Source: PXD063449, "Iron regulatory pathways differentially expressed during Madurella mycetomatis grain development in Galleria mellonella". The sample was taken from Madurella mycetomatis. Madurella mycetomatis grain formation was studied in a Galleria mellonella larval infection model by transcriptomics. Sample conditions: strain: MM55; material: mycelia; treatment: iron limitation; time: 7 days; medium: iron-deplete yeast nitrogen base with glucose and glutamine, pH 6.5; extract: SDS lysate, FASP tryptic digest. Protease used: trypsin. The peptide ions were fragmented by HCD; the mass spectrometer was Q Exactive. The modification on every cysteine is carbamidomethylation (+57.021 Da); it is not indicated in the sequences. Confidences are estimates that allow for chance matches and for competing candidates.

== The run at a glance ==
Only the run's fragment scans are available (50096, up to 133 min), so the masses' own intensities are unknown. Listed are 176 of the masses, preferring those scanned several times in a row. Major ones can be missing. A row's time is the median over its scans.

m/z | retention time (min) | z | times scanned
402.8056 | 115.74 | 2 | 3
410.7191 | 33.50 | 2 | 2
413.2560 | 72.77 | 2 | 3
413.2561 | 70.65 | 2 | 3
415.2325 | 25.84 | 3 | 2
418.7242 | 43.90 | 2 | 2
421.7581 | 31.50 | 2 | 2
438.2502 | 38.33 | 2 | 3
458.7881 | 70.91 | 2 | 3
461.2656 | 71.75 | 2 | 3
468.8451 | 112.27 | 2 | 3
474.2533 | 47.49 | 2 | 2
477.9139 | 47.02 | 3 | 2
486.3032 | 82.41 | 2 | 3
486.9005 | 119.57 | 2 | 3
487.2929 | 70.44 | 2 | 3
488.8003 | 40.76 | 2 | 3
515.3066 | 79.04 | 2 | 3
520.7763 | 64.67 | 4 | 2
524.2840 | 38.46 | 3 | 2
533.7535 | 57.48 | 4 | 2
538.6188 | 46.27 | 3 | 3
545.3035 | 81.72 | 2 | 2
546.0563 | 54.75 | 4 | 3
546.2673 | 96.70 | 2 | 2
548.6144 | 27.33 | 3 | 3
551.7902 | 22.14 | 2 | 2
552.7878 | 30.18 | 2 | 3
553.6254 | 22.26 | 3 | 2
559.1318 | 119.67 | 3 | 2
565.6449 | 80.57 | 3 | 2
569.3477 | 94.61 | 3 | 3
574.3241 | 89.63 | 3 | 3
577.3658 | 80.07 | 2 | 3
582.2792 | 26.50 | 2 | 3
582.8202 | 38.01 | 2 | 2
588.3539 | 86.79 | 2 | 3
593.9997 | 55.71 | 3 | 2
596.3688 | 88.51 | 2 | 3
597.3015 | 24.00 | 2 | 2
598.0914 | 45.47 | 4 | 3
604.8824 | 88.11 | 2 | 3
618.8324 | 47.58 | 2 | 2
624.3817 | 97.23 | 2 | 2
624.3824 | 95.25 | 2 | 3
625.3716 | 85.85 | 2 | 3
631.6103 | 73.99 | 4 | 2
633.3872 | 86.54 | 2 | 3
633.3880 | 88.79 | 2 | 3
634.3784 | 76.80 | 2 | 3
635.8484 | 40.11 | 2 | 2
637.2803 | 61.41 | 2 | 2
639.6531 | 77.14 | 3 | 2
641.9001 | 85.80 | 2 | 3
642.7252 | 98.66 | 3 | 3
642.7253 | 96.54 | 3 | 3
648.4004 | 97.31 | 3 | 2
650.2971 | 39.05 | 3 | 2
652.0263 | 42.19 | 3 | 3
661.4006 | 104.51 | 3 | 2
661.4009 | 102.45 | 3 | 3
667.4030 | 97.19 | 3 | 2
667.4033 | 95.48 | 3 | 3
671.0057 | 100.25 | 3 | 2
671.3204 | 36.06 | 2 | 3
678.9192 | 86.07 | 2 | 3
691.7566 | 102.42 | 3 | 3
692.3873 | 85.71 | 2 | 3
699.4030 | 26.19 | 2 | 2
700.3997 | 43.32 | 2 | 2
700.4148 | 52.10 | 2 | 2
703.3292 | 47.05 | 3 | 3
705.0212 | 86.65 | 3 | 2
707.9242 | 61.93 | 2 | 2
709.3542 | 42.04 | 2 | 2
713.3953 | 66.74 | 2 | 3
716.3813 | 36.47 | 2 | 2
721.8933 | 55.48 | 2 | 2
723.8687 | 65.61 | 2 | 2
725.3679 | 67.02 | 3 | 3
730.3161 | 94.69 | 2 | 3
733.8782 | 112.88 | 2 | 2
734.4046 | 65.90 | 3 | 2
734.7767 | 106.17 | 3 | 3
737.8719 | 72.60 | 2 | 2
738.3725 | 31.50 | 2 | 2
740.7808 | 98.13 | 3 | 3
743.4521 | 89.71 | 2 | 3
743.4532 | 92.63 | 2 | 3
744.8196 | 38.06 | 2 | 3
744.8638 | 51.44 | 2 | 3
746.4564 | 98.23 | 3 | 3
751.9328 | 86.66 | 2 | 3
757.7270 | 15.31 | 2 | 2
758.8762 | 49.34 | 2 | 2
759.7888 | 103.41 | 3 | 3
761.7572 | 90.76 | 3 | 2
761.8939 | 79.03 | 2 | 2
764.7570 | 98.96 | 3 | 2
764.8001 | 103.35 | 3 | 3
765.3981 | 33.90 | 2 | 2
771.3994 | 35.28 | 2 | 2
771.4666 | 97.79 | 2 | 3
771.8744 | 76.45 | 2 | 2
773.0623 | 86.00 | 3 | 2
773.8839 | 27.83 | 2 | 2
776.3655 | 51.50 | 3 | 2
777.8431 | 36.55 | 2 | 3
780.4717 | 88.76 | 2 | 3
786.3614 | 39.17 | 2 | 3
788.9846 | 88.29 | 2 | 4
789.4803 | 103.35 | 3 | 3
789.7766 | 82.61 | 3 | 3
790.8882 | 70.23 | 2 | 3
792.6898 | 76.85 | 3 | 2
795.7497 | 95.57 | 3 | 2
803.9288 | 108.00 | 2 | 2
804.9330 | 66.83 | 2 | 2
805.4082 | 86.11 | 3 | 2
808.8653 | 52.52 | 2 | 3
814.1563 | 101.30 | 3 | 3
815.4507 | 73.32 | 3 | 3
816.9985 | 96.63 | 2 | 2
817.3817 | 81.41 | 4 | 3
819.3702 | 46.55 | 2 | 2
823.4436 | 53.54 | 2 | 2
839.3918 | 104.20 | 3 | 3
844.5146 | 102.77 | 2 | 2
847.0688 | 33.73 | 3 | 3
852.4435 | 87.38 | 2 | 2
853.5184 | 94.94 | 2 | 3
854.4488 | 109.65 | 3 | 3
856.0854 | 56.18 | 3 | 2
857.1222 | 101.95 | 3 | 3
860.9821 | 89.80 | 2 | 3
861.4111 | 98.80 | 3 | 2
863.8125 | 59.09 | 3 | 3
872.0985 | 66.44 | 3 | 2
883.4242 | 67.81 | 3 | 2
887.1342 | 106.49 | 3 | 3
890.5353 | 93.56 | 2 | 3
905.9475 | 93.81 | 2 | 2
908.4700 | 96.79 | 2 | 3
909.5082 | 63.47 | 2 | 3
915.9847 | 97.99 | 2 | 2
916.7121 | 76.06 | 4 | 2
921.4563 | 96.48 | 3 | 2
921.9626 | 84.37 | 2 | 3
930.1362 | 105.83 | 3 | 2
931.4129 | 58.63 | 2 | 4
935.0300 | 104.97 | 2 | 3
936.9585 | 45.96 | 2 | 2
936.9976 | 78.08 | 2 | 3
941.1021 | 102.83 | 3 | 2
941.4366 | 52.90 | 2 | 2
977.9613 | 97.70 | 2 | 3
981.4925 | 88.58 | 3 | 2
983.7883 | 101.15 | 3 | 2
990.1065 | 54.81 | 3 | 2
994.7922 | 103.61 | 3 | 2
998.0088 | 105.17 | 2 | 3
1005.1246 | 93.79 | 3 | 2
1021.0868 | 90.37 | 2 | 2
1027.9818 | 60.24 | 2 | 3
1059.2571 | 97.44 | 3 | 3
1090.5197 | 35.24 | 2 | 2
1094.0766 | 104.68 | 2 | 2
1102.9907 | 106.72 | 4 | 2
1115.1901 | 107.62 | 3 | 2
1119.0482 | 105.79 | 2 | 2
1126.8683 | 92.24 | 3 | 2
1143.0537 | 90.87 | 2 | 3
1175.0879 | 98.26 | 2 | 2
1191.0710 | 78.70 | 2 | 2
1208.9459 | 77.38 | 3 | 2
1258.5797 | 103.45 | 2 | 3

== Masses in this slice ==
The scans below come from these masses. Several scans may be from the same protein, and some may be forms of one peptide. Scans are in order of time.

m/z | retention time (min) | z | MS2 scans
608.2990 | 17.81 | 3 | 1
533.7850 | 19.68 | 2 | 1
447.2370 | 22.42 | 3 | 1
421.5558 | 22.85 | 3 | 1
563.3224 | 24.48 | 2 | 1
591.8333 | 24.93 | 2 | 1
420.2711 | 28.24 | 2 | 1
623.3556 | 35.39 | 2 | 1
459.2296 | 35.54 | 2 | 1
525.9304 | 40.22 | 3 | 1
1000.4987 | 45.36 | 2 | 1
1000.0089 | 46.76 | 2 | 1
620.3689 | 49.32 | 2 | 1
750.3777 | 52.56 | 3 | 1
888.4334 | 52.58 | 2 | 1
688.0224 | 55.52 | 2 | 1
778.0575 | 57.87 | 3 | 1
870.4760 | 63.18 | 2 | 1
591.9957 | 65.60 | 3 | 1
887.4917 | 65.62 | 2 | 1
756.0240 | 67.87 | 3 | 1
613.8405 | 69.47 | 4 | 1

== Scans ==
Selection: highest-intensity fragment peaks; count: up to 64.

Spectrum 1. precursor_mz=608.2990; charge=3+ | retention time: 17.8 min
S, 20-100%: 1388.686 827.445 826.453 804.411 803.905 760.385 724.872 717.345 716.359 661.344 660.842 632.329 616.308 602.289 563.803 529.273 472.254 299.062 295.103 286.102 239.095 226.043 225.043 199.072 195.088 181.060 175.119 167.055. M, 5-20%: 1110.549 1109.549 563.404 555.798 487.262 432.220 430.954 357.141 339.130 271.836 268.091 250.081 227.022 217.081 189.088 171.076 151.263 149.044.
Ranking: {"ESSAQGHGSRPISPAADR": "99%"}
Protein: Septin spn2 (MMYC01_206316, A0A175W273)
Ion assignments:
- 563.803: y11^2
- 175.119: y1
- 661.344: y13^2 M+1
- 660.842: y13^2
- 724.872: y14^2
- 632.329: y12^2
- 760.385: y15^2
- 804.411: y16^2 M+1
- 286.102: b3-H2O
- 616.308: y6
- 529.273: y5
- 803.905: y16^2
- 199.072: b2-H2O
- 716.359: y14-NH3^2
- 195.088: internal-GH
- 602.289: prec-H2O^3
- 189.088: a2
- 217.081: b2
- 432.220: y4
- 357.141: b4-H2O

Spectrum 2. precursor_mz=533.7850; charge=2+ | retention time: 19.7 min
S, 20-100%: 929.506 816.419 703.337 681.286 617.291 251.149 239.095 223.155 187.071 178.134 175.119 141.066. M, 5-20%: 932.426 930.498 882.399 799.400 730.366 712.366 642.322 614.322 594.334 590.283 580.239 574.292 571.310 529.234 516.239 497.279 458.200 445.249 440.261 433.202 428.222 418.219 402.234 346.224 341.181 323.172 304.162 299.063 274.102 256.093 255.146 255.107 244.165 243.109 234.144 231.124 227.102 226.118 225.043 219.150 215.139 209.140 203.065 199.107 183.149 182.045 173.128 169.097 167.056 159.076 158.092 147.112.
Ranking: {"HIIEENGVR": "99%"}
Protein: Septin spn2 (MMYC01_206316, A0A175W273)
Ion assignments:
- 816.419: y7
- 223.155: a2
- 175.119: y1
- 929.506: y8
- 251.149: b2
- 703.337: y6
- 445.249: y4
- 574.292: y5
- 158.092: y1-NH3
- 799.400: y7-NH3
- 428.222: y4-NH3
- 346.224: b3-H2O

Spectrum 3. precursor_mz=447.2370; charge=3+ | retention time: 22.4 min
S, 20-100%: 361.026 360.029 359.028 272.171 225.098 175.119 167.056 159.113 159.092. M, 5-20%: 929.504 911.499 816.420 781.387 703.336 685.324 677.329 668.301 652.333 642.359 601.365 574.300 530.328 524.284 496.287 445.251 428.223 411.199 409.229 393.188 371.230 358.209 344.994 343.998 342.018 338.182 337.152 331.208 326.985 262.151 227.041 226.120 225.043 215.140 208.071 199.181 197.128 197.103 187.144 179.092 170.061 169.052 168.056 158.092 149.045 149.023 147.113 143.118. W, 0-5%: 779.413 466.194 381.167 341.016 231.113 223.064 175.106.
Against scan 2, the neutral mass is about 273.13 Da heavier. The peaks in common include that scan's y1, y4, y6, y7 and y8. Shifted by that mass: scan 2's b2 to 524.284 (b5 here).
Ranking: {"SVSHIIEENGVR": "99%"}
Protein: Septin spn2 (MMYC01_206316, A0A175W273)
Ion assignments:
- 175.119: y1
- 159.113: a2
- 411.199: b4
- 816.420: y7
- 445.251: y4
- 338.182: internal-SHI
- 929.504: y8
- 703.336: y6
- 158.092: y1-NH3
- 331.208: y3
- 524.284: b5
- 393.188: b4-H2O
- 428.223: y4-NH3
- 911.499: y8-H2O
- 496.287: a5
- 685.324: y6-H2O

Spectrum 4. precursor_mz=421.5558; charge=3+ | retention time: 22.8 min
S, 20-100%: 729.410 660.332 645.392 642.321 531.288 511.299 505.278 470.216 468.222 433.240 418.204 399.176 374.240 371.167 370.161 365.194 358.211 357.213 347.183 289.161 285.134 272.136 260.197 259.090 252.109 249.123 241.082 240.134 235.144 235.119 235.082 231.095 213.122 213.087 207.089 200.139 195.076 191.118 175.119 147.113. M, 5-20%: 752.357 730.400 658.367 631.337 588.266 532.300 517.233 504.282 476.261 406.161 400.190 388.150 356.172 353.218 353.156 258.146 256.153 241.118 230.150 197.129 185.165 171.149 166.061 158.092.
Ranking: {"KEEFAFHNLK": "99%"}
Protein: Septin spn2 (MMYC01_206316, A0A175W273)
Ion assignments:
- 511.299: y4
- 374.240: y3
- 147.113: y1
- 399.176: internal-FHN
- 729.410: y6
- 470.216: internal-AFHN
- 240.134: b2-H2O
- 365.194: internal-HNL
- 370.161: b3-NH3
- 357.213: y3-NH3
- 260.197: y2
- 388.150: internal-EEF-H2O
- 256.153: y4^2
- 658.367: y5
- 241.118: b2-NH3
- 588.266: b5-NH3
- 406.161: internal-EEF
- 517.233: b4-NH3
- 356.172: internal-AFH
- 752.357: b6
- 230.150: a2
- 258.146: b2

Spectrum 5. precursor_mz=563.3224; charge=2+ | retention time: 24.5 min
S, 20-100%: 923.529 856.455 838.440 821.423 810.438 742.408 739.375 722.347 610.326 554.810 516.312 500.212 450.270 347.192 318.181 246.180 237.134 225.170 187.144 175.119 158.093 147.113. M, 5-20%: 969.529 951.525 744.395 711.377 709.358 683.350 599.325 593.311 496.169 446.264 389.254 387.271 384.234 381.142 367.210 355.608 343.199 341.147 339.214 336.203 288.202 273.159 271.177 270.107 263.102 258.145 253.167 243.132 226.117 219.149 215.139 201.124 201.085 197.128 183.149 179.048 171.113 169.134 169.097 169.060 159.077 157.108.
Ranking: {"RLNPEEVIR": "99%"}
Protein: Septin spn2 (MMYC01_206316, A0A175W273)
Ion assignments:
- 175.119: y1
- 739.375: b6
- 554.810: prec-NH3^2
- 838.440: b7
- 742.408: y6
- 610.326: b5
- 923.529: a8
- 722.347: b6-NH3
- 856.455: y7
- 821.423: b7-NH3
- 516.312: y4
- 158.093: y1-NH3
- 711.377: a6
- 969.529: y8
- 288.202: y2
- 384.234: b3
- 271.177: y2-NH3
- 951.525: b8
- 253.167: b2-NH3
- 367.210: b3-NH3
- 387.271: y3
- 157.108: y1-H2O
- 593.311: b5-NH3
- 341.147: internal-NPE

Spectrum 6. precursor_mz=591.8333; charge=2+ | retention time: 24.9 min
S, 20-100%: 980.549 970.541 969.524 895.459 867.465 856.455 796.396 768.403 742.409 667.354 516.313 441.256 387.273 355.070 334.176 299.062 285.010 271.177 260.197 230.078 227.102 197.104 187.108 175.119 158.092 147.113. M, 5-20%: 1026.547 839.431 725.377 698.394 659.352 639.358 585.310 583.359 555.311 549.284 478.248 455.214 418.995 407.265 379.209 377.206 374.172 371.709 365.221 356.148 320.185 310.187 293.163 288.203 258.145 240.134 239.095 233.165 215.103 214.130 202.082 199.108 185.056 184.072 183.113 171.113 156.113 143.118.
Relative to scan 5, this peptide measures about 57.02 Da heavier. Shared peaks include that scan's y1, y2, y3, y4, y6, y7 and y8. Shifted by that mass: that scan's b3 to 441.256 (b4 here), b5 to 667.354 (b6 here), b6 to 796.396 (b7 here), b7 to 895.459 (b8 here).
Ranking: {"GRLNPEEVIR": "99%"}
Protein: Septin spn2 (MMYC01_206316, A0A175W273)
Ion assignments:
- 742.409: y6
- 796.396: b7
- 175.119: y1
- 197.104: b2-NH3
- 334.176: b6^2
- 969.524: y8
- 856.455: y7
- 768.403: a7
- 516.313: y4
- 227.102: internal-PE
- 895.459: b8
- 667.354: b6
- 441.256: b4
- 387.273: y3
- 271.177: y2-NH3
- 867.465: a8
- 158.092: y1-NH3
- 356.148: internal-PEE
- 199.108: internal-PE-CO
- 288.203: y2
- 214.130: b2
- 371.709: y6^2
- 639.358: a6
- 725.377: y6-NH3
- 839.431: y7-NH3
- 455.214: internal-PEEV
- 310.187: b3-NH3

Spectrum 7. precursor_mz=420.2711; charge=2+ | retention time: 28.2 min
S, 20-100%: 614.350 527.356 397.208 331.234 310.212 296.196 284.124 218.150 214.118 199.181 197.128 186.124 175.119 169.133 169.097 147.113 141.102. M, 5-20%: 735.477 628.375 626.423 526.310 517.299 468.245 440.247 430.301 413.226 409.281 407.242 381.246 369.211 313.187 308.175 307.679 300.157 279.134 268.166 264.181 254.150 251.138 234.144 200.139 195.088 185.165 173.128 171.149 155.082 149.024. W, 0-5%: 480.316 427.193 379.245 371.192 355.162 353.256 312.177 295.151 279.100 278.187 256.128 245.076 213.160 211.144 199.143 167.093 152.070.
Ranking: {"NVVPVIAK": "99%"}
Protein: Septin spn2 (MMYC01_206316, A0A175W273)
Ion assignments:
- 186.124: a2
- 527.356: y5
- 331.234: y3
- 218.150: y2
- 147.113: y1
- 310.212: internal-PVI
- 214.118: b2
- 296.196: internal-VVP
- 626.423: y6
- 381.246: internal-PVIA
- 264.181: y5^2
- 409.281: internal-VPVI
- 430.301: y4
- 200.139: y2-H2O
- 313.187: b3

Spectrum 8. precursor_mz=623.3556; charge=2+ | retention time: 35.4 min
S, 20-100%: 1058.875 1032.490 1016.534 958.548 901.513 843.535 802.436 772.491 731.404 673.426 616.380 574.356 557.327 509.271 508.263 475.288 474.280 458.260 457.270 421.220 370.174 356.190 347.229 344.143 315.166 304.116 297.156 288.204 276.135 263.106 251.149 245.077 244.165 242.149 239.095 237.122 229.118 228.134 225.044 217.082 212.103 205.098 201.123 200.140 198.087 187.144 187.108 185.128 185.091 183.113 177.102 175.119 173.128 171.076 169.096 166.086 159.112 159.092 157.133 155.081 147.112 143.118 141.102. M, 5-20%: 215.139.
Ranking: {"VSTDAVVVQSLK": "99%"}
Protein: Putative ATPase YjoB (MMYC01_201563, A0A175VY56)
Ion assignments:
- 673.426: y6
- 187.108: b2
- 574.356: y5
- 347.229: y3
- 475.288: y4
- 147.112: y1
- 958.548: y9
- 772.491: y7
- 843.535: y8
- 169.096: b2-H2O
- 297.156: internal-VQS-H2O
- 557.327: y5-NH3
- 304.116: internal-STD
- 458.260: y4-NH3
- 159.112: a2
- 315.166: internal-VQS

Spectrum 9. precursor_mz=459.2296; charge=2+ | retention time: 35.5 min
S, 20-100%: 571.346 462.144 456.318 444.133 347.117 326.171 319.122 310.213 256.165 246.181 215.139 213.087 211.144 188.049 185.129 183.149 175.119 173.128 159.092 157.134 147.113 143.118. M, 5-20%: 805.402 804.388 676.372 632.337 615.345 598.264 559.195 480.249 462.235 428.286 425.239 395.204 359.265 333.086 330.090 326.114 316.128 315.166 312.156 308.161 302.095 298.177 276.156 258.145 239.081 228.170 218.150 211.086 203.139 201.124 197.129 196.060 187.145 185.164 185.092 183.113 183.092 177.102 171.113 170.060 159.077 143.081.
Ranking: {"CWDPIVK": "99%"}
Protein: Septin spn2 (MMYC01_206316, A0A175W273)
Ion assignments:
- 456.318: y4
- 319.122: a2
- 246.181: y2
- 147.113: y1
- 462.144: b3
- 326.171: internal-DPI
- 159.092: imm W
- 310.213: internal-PIV
- 571.346: y5
- 444.133: b3-H2O
- 347.117: b2
- 559.195: b4
- 228.170: y2-H2O
- 425.239: internal-DPIV
- 359.265: y3

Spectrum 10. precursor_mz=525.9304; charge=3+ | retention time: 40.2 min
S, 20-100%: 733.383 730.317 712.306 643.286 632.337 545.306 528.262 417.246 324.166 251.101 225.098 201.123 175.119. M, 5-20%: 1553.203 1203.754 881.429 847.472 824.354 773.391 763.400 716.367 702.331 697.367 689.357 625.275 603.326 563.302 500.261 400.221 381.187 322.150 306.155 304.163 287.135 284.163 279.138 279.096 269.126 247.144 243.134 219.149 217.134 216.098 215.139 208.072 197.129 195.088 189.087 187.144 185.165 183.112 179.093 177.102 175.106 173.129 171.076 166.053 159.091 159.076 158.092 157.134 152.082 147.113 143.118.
Ranking: {"SHVGFDSITSQIER": "99%"}
Protein: Septin spn2 (MMYC01_206316, A0A175W273)
Ion assignments:
- 733.383: y6
- 225.098: b2
- 632.337: y5
- 175.119: y1
- 324.166: b3
- 712.306: b7-H2O
- 730.317: b7
- 417.246: y3
- 545.306: y4
- 201.123: internal-SI
- 528.262: b5
- 643.286: b6
- 304.163: y2
- 216.098: internal-SQ
- 173.129: internal-SI-CO
- 381.187: b4
- 322.150: b6^2
- 500.261: a5
- 716.367: y6-NH3
- 287.135: y2-NH3
- 158.092: y1-NH3
- 306.155: b3-H2O
- 183.112: internal-SI-H2O
- 400.221: y3-NH3
- 215.139: internal-IT
- 189.087: internal-TS
- 171.076: internal-TS-H2O
- 197.129: internal-IT-H2O
- 187.144: internal-IT-CO
- 243.134: internal-IE
- 625.275: b6-H2O

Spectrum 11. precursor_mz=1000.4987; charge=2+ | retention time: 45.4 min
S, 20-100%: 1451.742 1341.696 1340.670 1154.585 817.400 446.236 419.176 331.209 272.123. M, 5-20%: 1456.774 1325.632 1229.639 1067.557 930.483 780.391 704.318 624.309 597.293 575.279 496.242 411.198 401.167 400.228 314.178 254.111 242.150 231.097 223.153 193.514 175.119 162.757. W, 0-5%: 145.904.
Ranking: {"STTEIQSVSHIIEEN[+0.9840]GVR": "99%"}
Protein: Septin spn2 (MMYC01_206316, A0A175W273)
Ion assignments:
- 331.209: y3
- 1154.585: y10
- 817.400: y7
- 419.176: b4
- 272.123: b3-H2O
- 1340.670: y12
- 446.236: y4
- 231.097: internal-TE
- 175.119: y1
- 401.167: b4-H2O
- 930.483: y8
- 1067.557: y9
- 575.279: y5
- 704.318: y6
- 411.198: internal-SVSH
- 242.150: internal-IQ
- 314.178: y3-NH3

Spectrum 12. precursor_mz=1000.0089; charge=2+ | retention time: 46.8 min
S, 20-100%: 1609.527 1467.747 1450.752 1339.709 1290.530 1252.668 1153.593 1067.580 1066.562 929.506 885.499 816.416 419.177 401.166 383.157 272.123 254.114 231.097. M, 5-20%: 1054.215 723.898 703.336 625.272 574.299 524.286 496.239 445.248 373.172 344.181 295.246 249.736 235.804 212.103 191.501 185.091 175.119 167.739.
Relative to scan 11, this peptide measures about 0.98 Da lighter. Shared peaks include that scan's b4 and y1. Shifted by that mass: that scan's y4 to 445.248, y5 to 574.299, y6 to 703.336, y7 to 816.416, y8 to 929.506.
Ranking: {"STTEIQSVSHIIEENGVR": "99%"}
Protein: Septin spn2 (MMYC01_206316, A0A175W273)
Ion assignments:
- 1153.593: y10
- 1339.709: y12
- 816.416: y7
- 1467.747: y13
- 1066.562: y9
- 401.166: b4-H2O
- 419.177: b4
- 929.506: y8
- 1252.668: y11
- 1450.752: y13-NH3
- 231.097: internal-TE
- 272.123: b3-H2O
- 445.248: y4
- 175.119: y1
- 703.336: y6
- 574.299: y5
- 344.181: internal-TEI

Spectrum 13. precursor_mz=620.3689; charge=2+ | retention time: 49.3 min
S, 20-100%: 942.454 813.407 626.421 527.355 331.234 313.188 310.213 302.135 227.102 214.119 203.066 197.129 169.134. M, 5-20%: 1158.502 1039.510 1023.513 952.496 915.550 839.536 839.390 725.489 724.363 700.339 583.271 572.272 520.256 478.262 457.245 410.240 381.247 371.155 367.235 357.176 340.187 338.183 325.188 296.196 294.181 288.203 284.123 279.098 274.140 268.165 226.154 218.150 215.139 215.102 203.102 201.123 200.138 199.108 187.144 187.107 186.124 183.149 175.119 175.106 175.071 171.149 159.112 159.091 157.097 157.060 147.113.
Against scan 7, this peptide measures about 400.20 Da heavier. Recurring here: scan 7's y1, y2, y3, y5 and y6.
Ranking: {"SDVVNVVPVIAK": "99%"}
Protein: Septin spn2 (MMYC01_206316, A0A175W273)
Ion assignments:
- 527.355: y5
- 203.066: b2
- 302.135: b3
- 310.213: internal-PVI
- 313.188: internal-VVN
- 331.234: y3
- 626.421: y6
- 839.536: y8
- 147.113: y1
- 175.071: a2
- 381.247: internal-PVIA
- 218.150: y2
- 296.196: internal-VVP
- 725.489: y7
- 410.240: internal-NVVP
- 274.140: a3
- 201.123: y2-NH3
- 200.138: y2-H2O
- 284.123: b3-H2O

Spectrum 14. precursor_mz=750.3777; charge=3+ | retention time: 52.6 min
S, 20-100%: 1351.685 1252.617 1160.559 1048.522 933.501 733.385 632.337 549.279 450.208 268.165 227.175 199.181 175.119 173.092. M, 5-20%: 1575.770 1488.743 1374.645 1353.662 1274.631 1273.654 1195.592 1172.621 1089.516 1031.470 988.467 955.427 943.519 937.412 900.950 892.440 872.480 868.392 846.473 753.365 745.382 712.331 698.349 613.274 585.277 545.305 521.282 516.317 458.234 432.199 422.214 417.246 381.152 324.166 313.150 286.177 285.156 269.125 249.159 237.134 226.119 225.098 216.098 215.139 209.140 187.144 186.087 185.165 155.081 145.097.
Compared with scan 10, this peptide measures about 673.34 Da heavier. Shared peaks include scan 10's y1, y3, y4, y5 and y6.
Ranking: {"ATIYPQSHVGFDSITSQIER": "99%"}
Protein: Septin spn2 (MMYC01_206316, A0A175W273)
Ion assignments:
- 1252.617: y11
- 268.165: b3-H2O
- 733.385: y6
- 1351.685: y12
- 175.119: y1
- 933.501: y8
- 632.337: y5
- 1048.522: y9
- 450.208: internal-PQSH
- 549.279: internal-PQSHV
- 173.092: b2
- 226.119: internal-PQ
- 900.950: y16^2
- 225.098: internal-SH
- 313.150: internal-PQS
- 1195.592: y10
- 155.081: b2-H2O
- 846.473: y7
- 1575.770: y14
- 545.305: y4
- 324.166: internal-SHV
- 1488.743: y13
- 187.144: internal-TI-CO
- 145.097: a2
- 215.139: internal-TI
- 216.098: internal-QS
- 209.140: internal-HV-CO
- 417.246: y3
- 237.134: internal-HV
- 286.177: b3
- 892.440: y16-NH3^2

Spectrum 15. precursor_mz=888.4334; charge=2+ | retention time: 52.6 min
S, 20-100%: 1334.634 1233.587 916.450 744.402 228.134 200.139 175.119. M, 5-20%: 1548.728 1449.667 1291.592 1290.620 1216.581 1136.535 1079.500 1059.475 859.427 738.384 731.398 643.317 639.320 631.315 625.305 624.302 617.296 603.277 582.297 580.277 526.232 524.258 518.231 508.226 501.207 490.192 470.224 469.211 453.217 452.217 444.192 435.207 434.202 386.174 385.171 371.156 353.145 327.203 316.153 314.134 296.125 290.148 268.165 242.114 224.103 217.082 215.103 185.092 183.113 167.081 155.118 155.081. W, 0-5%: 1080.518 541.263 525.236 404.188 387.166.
Ranking: {"NIVDTPGYGDLINNDR": "99%"}
Protein: Septin spn2 (MMYC01_206316, A0A175W273)
Ion assignments:
- 200.139: a2
- 1233.587: y11
- 228.134: b2
- 744.402: y6
- 916.450: y8
- 1334.634: y12
- 175.119: y1
- 1136.535: y10
- 1449.667: y13
- 518.231: y4
- 314.134: internal-DTP
- 327.203: b3
- 490.192: internal-PGYGD
- 631.315: y5
- 316.153: internal-VDT
- 617.296: y11^2
- 155.081: internal-PG
- 386.174: y3-H2O
- 217.082: internal-DT
- 371.156: internal-DTPG
- 501.207: y4-NH3
- 1548.728: y14
- 859.427: y7
- 603.277: internal-PGYGDL
- 290.148: y2
- 215.103: internal-VD
- 296.125: internal-DTP-H2O
- 387.166: y3-NH3
- 404.188: y3

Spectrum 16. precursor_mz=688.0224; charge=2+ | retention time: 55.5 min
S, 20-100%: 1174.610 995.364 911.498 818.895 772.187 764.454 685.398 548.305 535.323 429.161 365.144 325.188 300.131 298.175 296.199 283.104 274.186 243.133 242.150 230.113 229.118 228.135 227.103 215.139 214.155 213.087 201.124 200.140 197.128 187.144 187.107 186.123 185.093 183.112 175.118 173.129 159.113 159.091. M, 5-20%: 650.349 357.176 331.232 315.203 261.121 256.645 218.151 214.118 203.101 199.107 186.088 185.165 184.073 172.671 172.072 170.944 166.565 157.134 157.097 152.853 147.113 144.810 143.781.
Ranking: no confident match

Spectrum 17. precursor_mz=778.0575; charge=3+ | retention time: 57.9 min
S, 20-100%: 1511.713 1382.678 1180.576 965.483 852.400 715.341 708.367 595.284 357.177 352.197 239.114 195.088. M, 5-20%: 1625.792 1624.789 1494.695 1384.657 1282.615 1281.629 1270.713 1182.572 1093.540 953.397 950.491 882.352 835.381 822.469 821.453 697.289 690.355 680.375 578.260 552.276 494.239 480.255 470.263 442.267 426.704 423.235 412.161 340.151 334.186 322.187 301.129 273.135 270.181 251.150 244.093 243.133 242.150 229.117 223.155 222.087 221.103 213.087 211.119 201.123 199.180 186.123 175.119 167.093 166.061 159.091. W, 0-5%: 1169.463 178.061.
Ranking: {"THLQDLIETTSQIHYETFR": "99%"}
Protein: Septin spn2 (MMYC01_206316, A0A175W273)
Ion assignments:
- 239.114: b2
- 852.400: y6
- 357.177: internal-LQD
- 715.341: y5
- 352.197: b3
- 1511.713: y12
- 965.483: y7
- 1382.678: y11
- 708.367: b6
- 1180.576: y9
- 595.284: b5
- 552.276: y4
- 423.235: y3
- 1281.629: y10
- 175.119: y1
- 1093.540: y8
- 244.093: internal-QD
- 426.704: y6^2
- 470.263: internal-LQDL
- 950.491: b8
- 821.453: b7
- 242.150: internal-LQ
- 251.150: internal-HL
- 1625.792: y13 M+1
- 229.117: internal-DL
- 211.119: a2
- 301.129: internal-HY
- 1624.789: y13
- 221.103: b2-H2O
- 1494.695: y12-NH3
- 201.123: internal-DL-CO
- 223.155: internal-HL-CO
- 243.133: internal-IE
- 334.186: b3-H2O
- 494.239: internal-HLQD
- 322.187: y2
- 690.355: b6-H2O
- 273.135: internal-HY-CO
- 578.260: b5-NH3
- 480.255: b4
- 835.381: y6-NH3
- 680.375: a6

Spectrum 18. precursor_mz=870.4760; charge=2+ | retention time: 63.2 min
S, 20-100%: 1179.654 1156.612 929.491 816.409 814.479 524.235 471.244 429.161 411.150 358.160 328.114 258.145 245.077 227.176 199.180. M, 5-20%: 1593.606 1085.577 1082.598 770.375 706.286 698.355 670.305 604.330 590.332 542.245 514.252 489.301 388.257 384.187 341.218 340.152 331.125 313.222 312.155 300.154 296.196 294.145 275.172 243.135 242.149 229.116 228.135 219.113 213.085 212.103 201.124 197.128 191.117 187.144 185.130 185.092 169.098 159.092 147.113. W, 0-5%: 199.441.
Ranking: {"IIEDIAGVIPDDTIQK": "99%"}
Protein: Replication factor C subunit 2 (MMYC01_200514, A0A175WI06)
Ion assignments:
- 816.409: y7
- 199.180: a2
- 358.160: internal-IED
- 227.176: b2
- 471.244: b4
- 328.114: internal-PDD
- 1156.612: y11
- 429.161: internal-PDDT
- 929.491: y8
- 245.077: internal-ED
- 258.145: y2-NH3
- 604.330: y5
- 670.305: internal-PDDTIQ
- 201.124: internal-DI-CO
- 341.218: internal-IAGV
- 489.301: y4
- 275.172: y2
- 243.135: internal-IE
- 388.257: y3
- 1085.577: y10
- 340.152: internal-IED-H2O
- 542.245: internal-PDDTI
- 228.135: internal-AGV
- 300.154: internal-DIA
- 229.116: internal-DI
- 242.149: internal-IQ
- 185.130: internal-IA
- 147.113: y1
- 213.085: internal-PD
- 185.092: internal-PD-CO

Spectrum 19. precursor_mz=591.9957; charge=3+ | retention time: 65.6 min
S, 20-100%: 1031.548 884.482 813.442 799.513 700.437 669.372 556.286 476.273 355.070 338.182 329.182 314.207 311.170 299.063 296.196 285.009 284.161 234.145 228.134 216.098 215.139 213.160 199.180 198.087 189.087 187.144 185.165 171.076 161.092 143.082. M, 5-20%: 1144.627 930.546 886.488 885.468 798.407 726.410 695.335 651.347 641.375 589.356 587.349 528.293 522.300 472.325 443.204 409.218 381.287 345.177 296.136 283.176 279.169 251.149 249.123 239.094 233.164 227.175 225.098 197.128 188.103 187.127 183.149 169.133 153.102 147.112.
Ranking: {"STLINTIFASHLIESK": "99%"}
Protein: Septin spn2 (MMYC01_206316, A0A175W273)
Ion assignments:
- 284.161: b3-H2O
- 1031.548: y9
- 311.170: internal-INT-H2O
- 234.145: y2
- 884.482: y8
- 171.076: b2-H2O
- 189.087: b2
- 161.092: a2
- 329.182: internal-INT
- 338.182: internal-SHL
- 476.273: y4
- 813.442: y7
- 589.356: y5
- 726.410: y6
- 409.218: internal-ASHL
- 345.177: y3-H2O
- 1144.627: y10
- 296.136: internal-ASH
- 443.204: internal-FASH
- 147.112: y1

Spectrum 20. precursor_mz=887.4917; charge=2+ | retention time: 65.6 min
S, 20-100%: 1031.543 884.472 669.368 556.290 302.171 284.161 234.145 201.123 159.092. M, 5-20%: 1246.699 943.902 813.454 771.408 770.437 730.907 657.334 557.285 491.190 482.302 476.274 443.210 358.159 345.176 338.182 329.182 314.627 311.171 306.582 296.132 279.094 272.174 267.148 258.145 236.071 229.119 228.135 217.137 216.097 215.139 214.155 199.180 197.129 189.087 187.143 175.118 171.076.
Same neutral mass as scan 19, at another charge and at about the same time. Shared peaks include that scan's b2, y2, y4, y7, y8 and y9.
Ranking: {"STLINTIFASHLIESK": "90%"}
Protein: Septin spn2 (MMYC01_206316, A0A175W273)
Ion assignments:
- 284.161: b3-H2O
- 884.472: y8
- 302.171: b3
- 1031.543: y9
- 234.145: y2
- 813.454: y7
- 189.087: b2
- 311.171: internal-INT-H2O
- 171.076: b2-H2O
- 338.182: internal-SHL
- 329.182: internal-INT
- 345.176: y3-H2O
- 476.274: y4

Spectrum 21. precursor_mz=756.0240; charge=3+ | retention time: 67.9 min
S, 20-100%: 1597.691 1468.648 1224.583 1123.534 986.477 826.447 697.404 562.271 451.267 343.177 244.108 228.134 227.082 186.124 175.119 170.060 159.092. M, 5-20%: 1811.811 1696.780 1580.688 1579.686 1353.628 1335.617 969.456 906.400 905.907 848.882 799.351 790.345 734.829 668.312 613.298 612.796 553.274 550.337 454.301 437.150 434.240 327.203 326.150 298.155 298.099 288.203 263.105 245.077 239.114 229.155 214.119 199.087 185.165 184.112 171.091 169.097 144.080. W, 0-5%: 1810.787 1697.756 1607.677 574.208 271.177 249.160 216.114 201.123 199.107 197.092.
Ranking: {"WGVINVEDETHCEFVYLR": "99%"}
Protein: Septin spn2 (MMYC01_206316, A0A175W273)
Ion assignments:
- 244.108: b2
- 986.477: y7
- 159.092: imm W
- 1123.534: y8
- 826.447: y6
- 697.404: y5
- 1224.583: y9
- 175.119: y1
- 186.124: internal-NV-CO
- 343.177: b3
- 228.134: internal-IN
- 1597.691: y12
- 451.267: y3
- 1468.648: y11
- 562.271: y8^2
- 214.119: internal-NV
- 1353.628: y10
- 550.337: y4
- 327.203: internal-VIN
- 288.203: y2
- 790.345: y12-H2O^2
- 1580.688: y12-H2O M+1
- 799.351: y12^2
- 734.829: y11^2
- 298.099: internal-HC
- 239.114: internal-TH
- 668.312: y10-H2O^2
- 437.150: internal-CEF
- 613.298: y9^2 M+1
- 245.077: internal-ED
- 612.796: y9^2
- 553.274: b5-NH3
- 434.240: y3-NH3
- 905.907: y14^2
- 848.882: y13^2
- 1579.686: y12-H2O
- 1335.617: y10-H2O
- 969.456: y7-NH3
- 271.177: y2-NH3
- 574.208: internal-HCEF
- 216.114: a2

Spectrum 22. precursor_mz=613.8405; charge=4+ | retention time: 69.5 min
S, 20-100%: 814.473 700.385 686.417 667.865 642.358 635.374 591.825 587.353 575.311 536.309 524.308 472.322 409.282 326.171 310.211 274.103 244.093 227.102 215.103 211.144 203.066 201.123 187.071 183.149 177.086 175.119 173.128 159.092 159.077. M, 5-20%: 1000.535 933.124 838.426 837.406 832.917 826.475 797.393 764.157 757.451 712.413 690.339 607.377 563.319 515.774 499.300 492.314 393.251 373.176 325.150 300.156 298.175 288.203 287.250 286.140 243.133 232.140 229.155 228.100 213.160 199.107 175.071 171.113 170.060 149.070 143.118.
Ranking: {"KRLEDIAGLEGVGLGEGAVDALIR with an M+1 precursor": "90%"}
Protein: Replication factor C subunit 2 (MMYC01_200514, A0A175WI06)
Ion assignments:
- 587.353: y5
- 814.473: y8
- 635.374: y13^2
- 472.322: y4
- 175.119: y1
- 686.417: y6
- 642.358: b5
- 591.825: b11^2
- 244.093: internal-GEG
- 826.475: b7
- 1000.535: y10
- 286.140: internal-EGV
- 757.451: y7
- 300.156: internal-DIA
- 563.319: b10^2
- 288.203: y2

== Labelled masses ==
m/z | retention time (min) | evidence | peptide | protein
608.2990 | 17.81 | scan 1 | ESSAQGHGSRPISPAADR | Septin spn2 (A0A175W273)
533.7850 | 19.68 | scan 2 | HIIEENGVR | Septin spn2 (A0A175W273)
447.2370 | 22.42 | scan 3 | SVSHIIEENGVR | Septin spn2 (A0A175W273)
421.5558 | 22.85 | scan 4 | KEEFAFHNLK | Septin spn2 (A0A175W273)
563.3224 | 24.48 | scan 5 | RLNPEEVIR | Septin spn2 (A0A175W273)
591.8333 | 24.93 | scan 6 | GRLNPEEVIR | Septin spn2 (A0A175W273)
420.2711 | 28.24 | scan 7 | NVVPVIAK | Septin spn2 (A0A175W273)
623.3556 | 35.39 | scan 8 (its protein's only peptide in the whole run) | VSTDAVVVQSLK | Putative ATPase YjoB (A0A175VY56) (rests on one peptide)
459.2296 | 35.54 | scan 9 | CWDPIVK | Septin spn2 (A0A175W273)
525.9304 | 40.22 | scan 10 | SHVGFDSITSQIER | Septin spn2 (A0A175W273)
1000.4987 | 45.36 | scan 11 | STTEIQSVSHIIEEN[+0.9840]GVR | Septin spn2 (A0A175W273)
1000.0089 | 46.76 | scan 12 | STTEIQSVSHIIEENGVR | Septin spn2 (A0A175W273)
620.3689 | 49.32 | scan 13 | SDVVNVVPVIAK | Septin spn2 (A0A175W273)
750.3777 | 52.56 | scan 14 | ATIYPQSHVGFDSITSQIER | Septin spn2 (A0A175W273)
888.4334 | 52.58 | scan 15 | NIVDTPGYGDLINNDR | Septin spn2 (A0A175W273)
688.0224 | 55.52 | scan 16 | unknown | -
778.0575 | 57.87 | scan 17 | THLQDLIETTSQIHYETFR | Septin spn2 (A0A175W273)
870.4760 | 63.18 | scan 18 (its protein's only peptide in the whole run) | IIEDIAGVIPDDTIQK | Replication factor C subunit 2 (A0A175WI06) (rests on one peptide)
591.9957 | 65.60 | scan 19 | STLINTIFASHLIESK | Septin spn2 (A0A175W273)
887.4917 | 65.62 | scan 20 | STLINTIFASHLIESK | Septin spn2 (A0A175W273)
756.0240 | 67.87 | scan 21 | WGVINVEDETHCEFVYLR | Septin spn2 (A0A175W273)
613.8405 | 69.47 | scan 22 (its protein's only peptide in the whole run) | KRLEDIAGLEGVGLGEGAVDALIR with an M+1 precursor | Replication factor C subunit 2 (A0A175WI06) (rests on one peptide)

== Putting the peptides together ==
- Scans 1, 2, 3, 4, 5, 6, 7, 9, 10, 11, 12, 13, 14, 15, 17, 19, 20 and 21: 16 peptides of Septin spn2 (MMYC01_206316, A0A175W273). These scans cover residues 7-26, 48-91, 95-117, 170-181, 198-207, 256-273, 279-297 and 306-323 of its 337 residues.
- Scans 18 and 22: 2 peptides of Replication factor C subunit 2 (MMYC01_200514, A0A175WI06). These scans cover residues 207-230 and 276-291 of its 382 residues.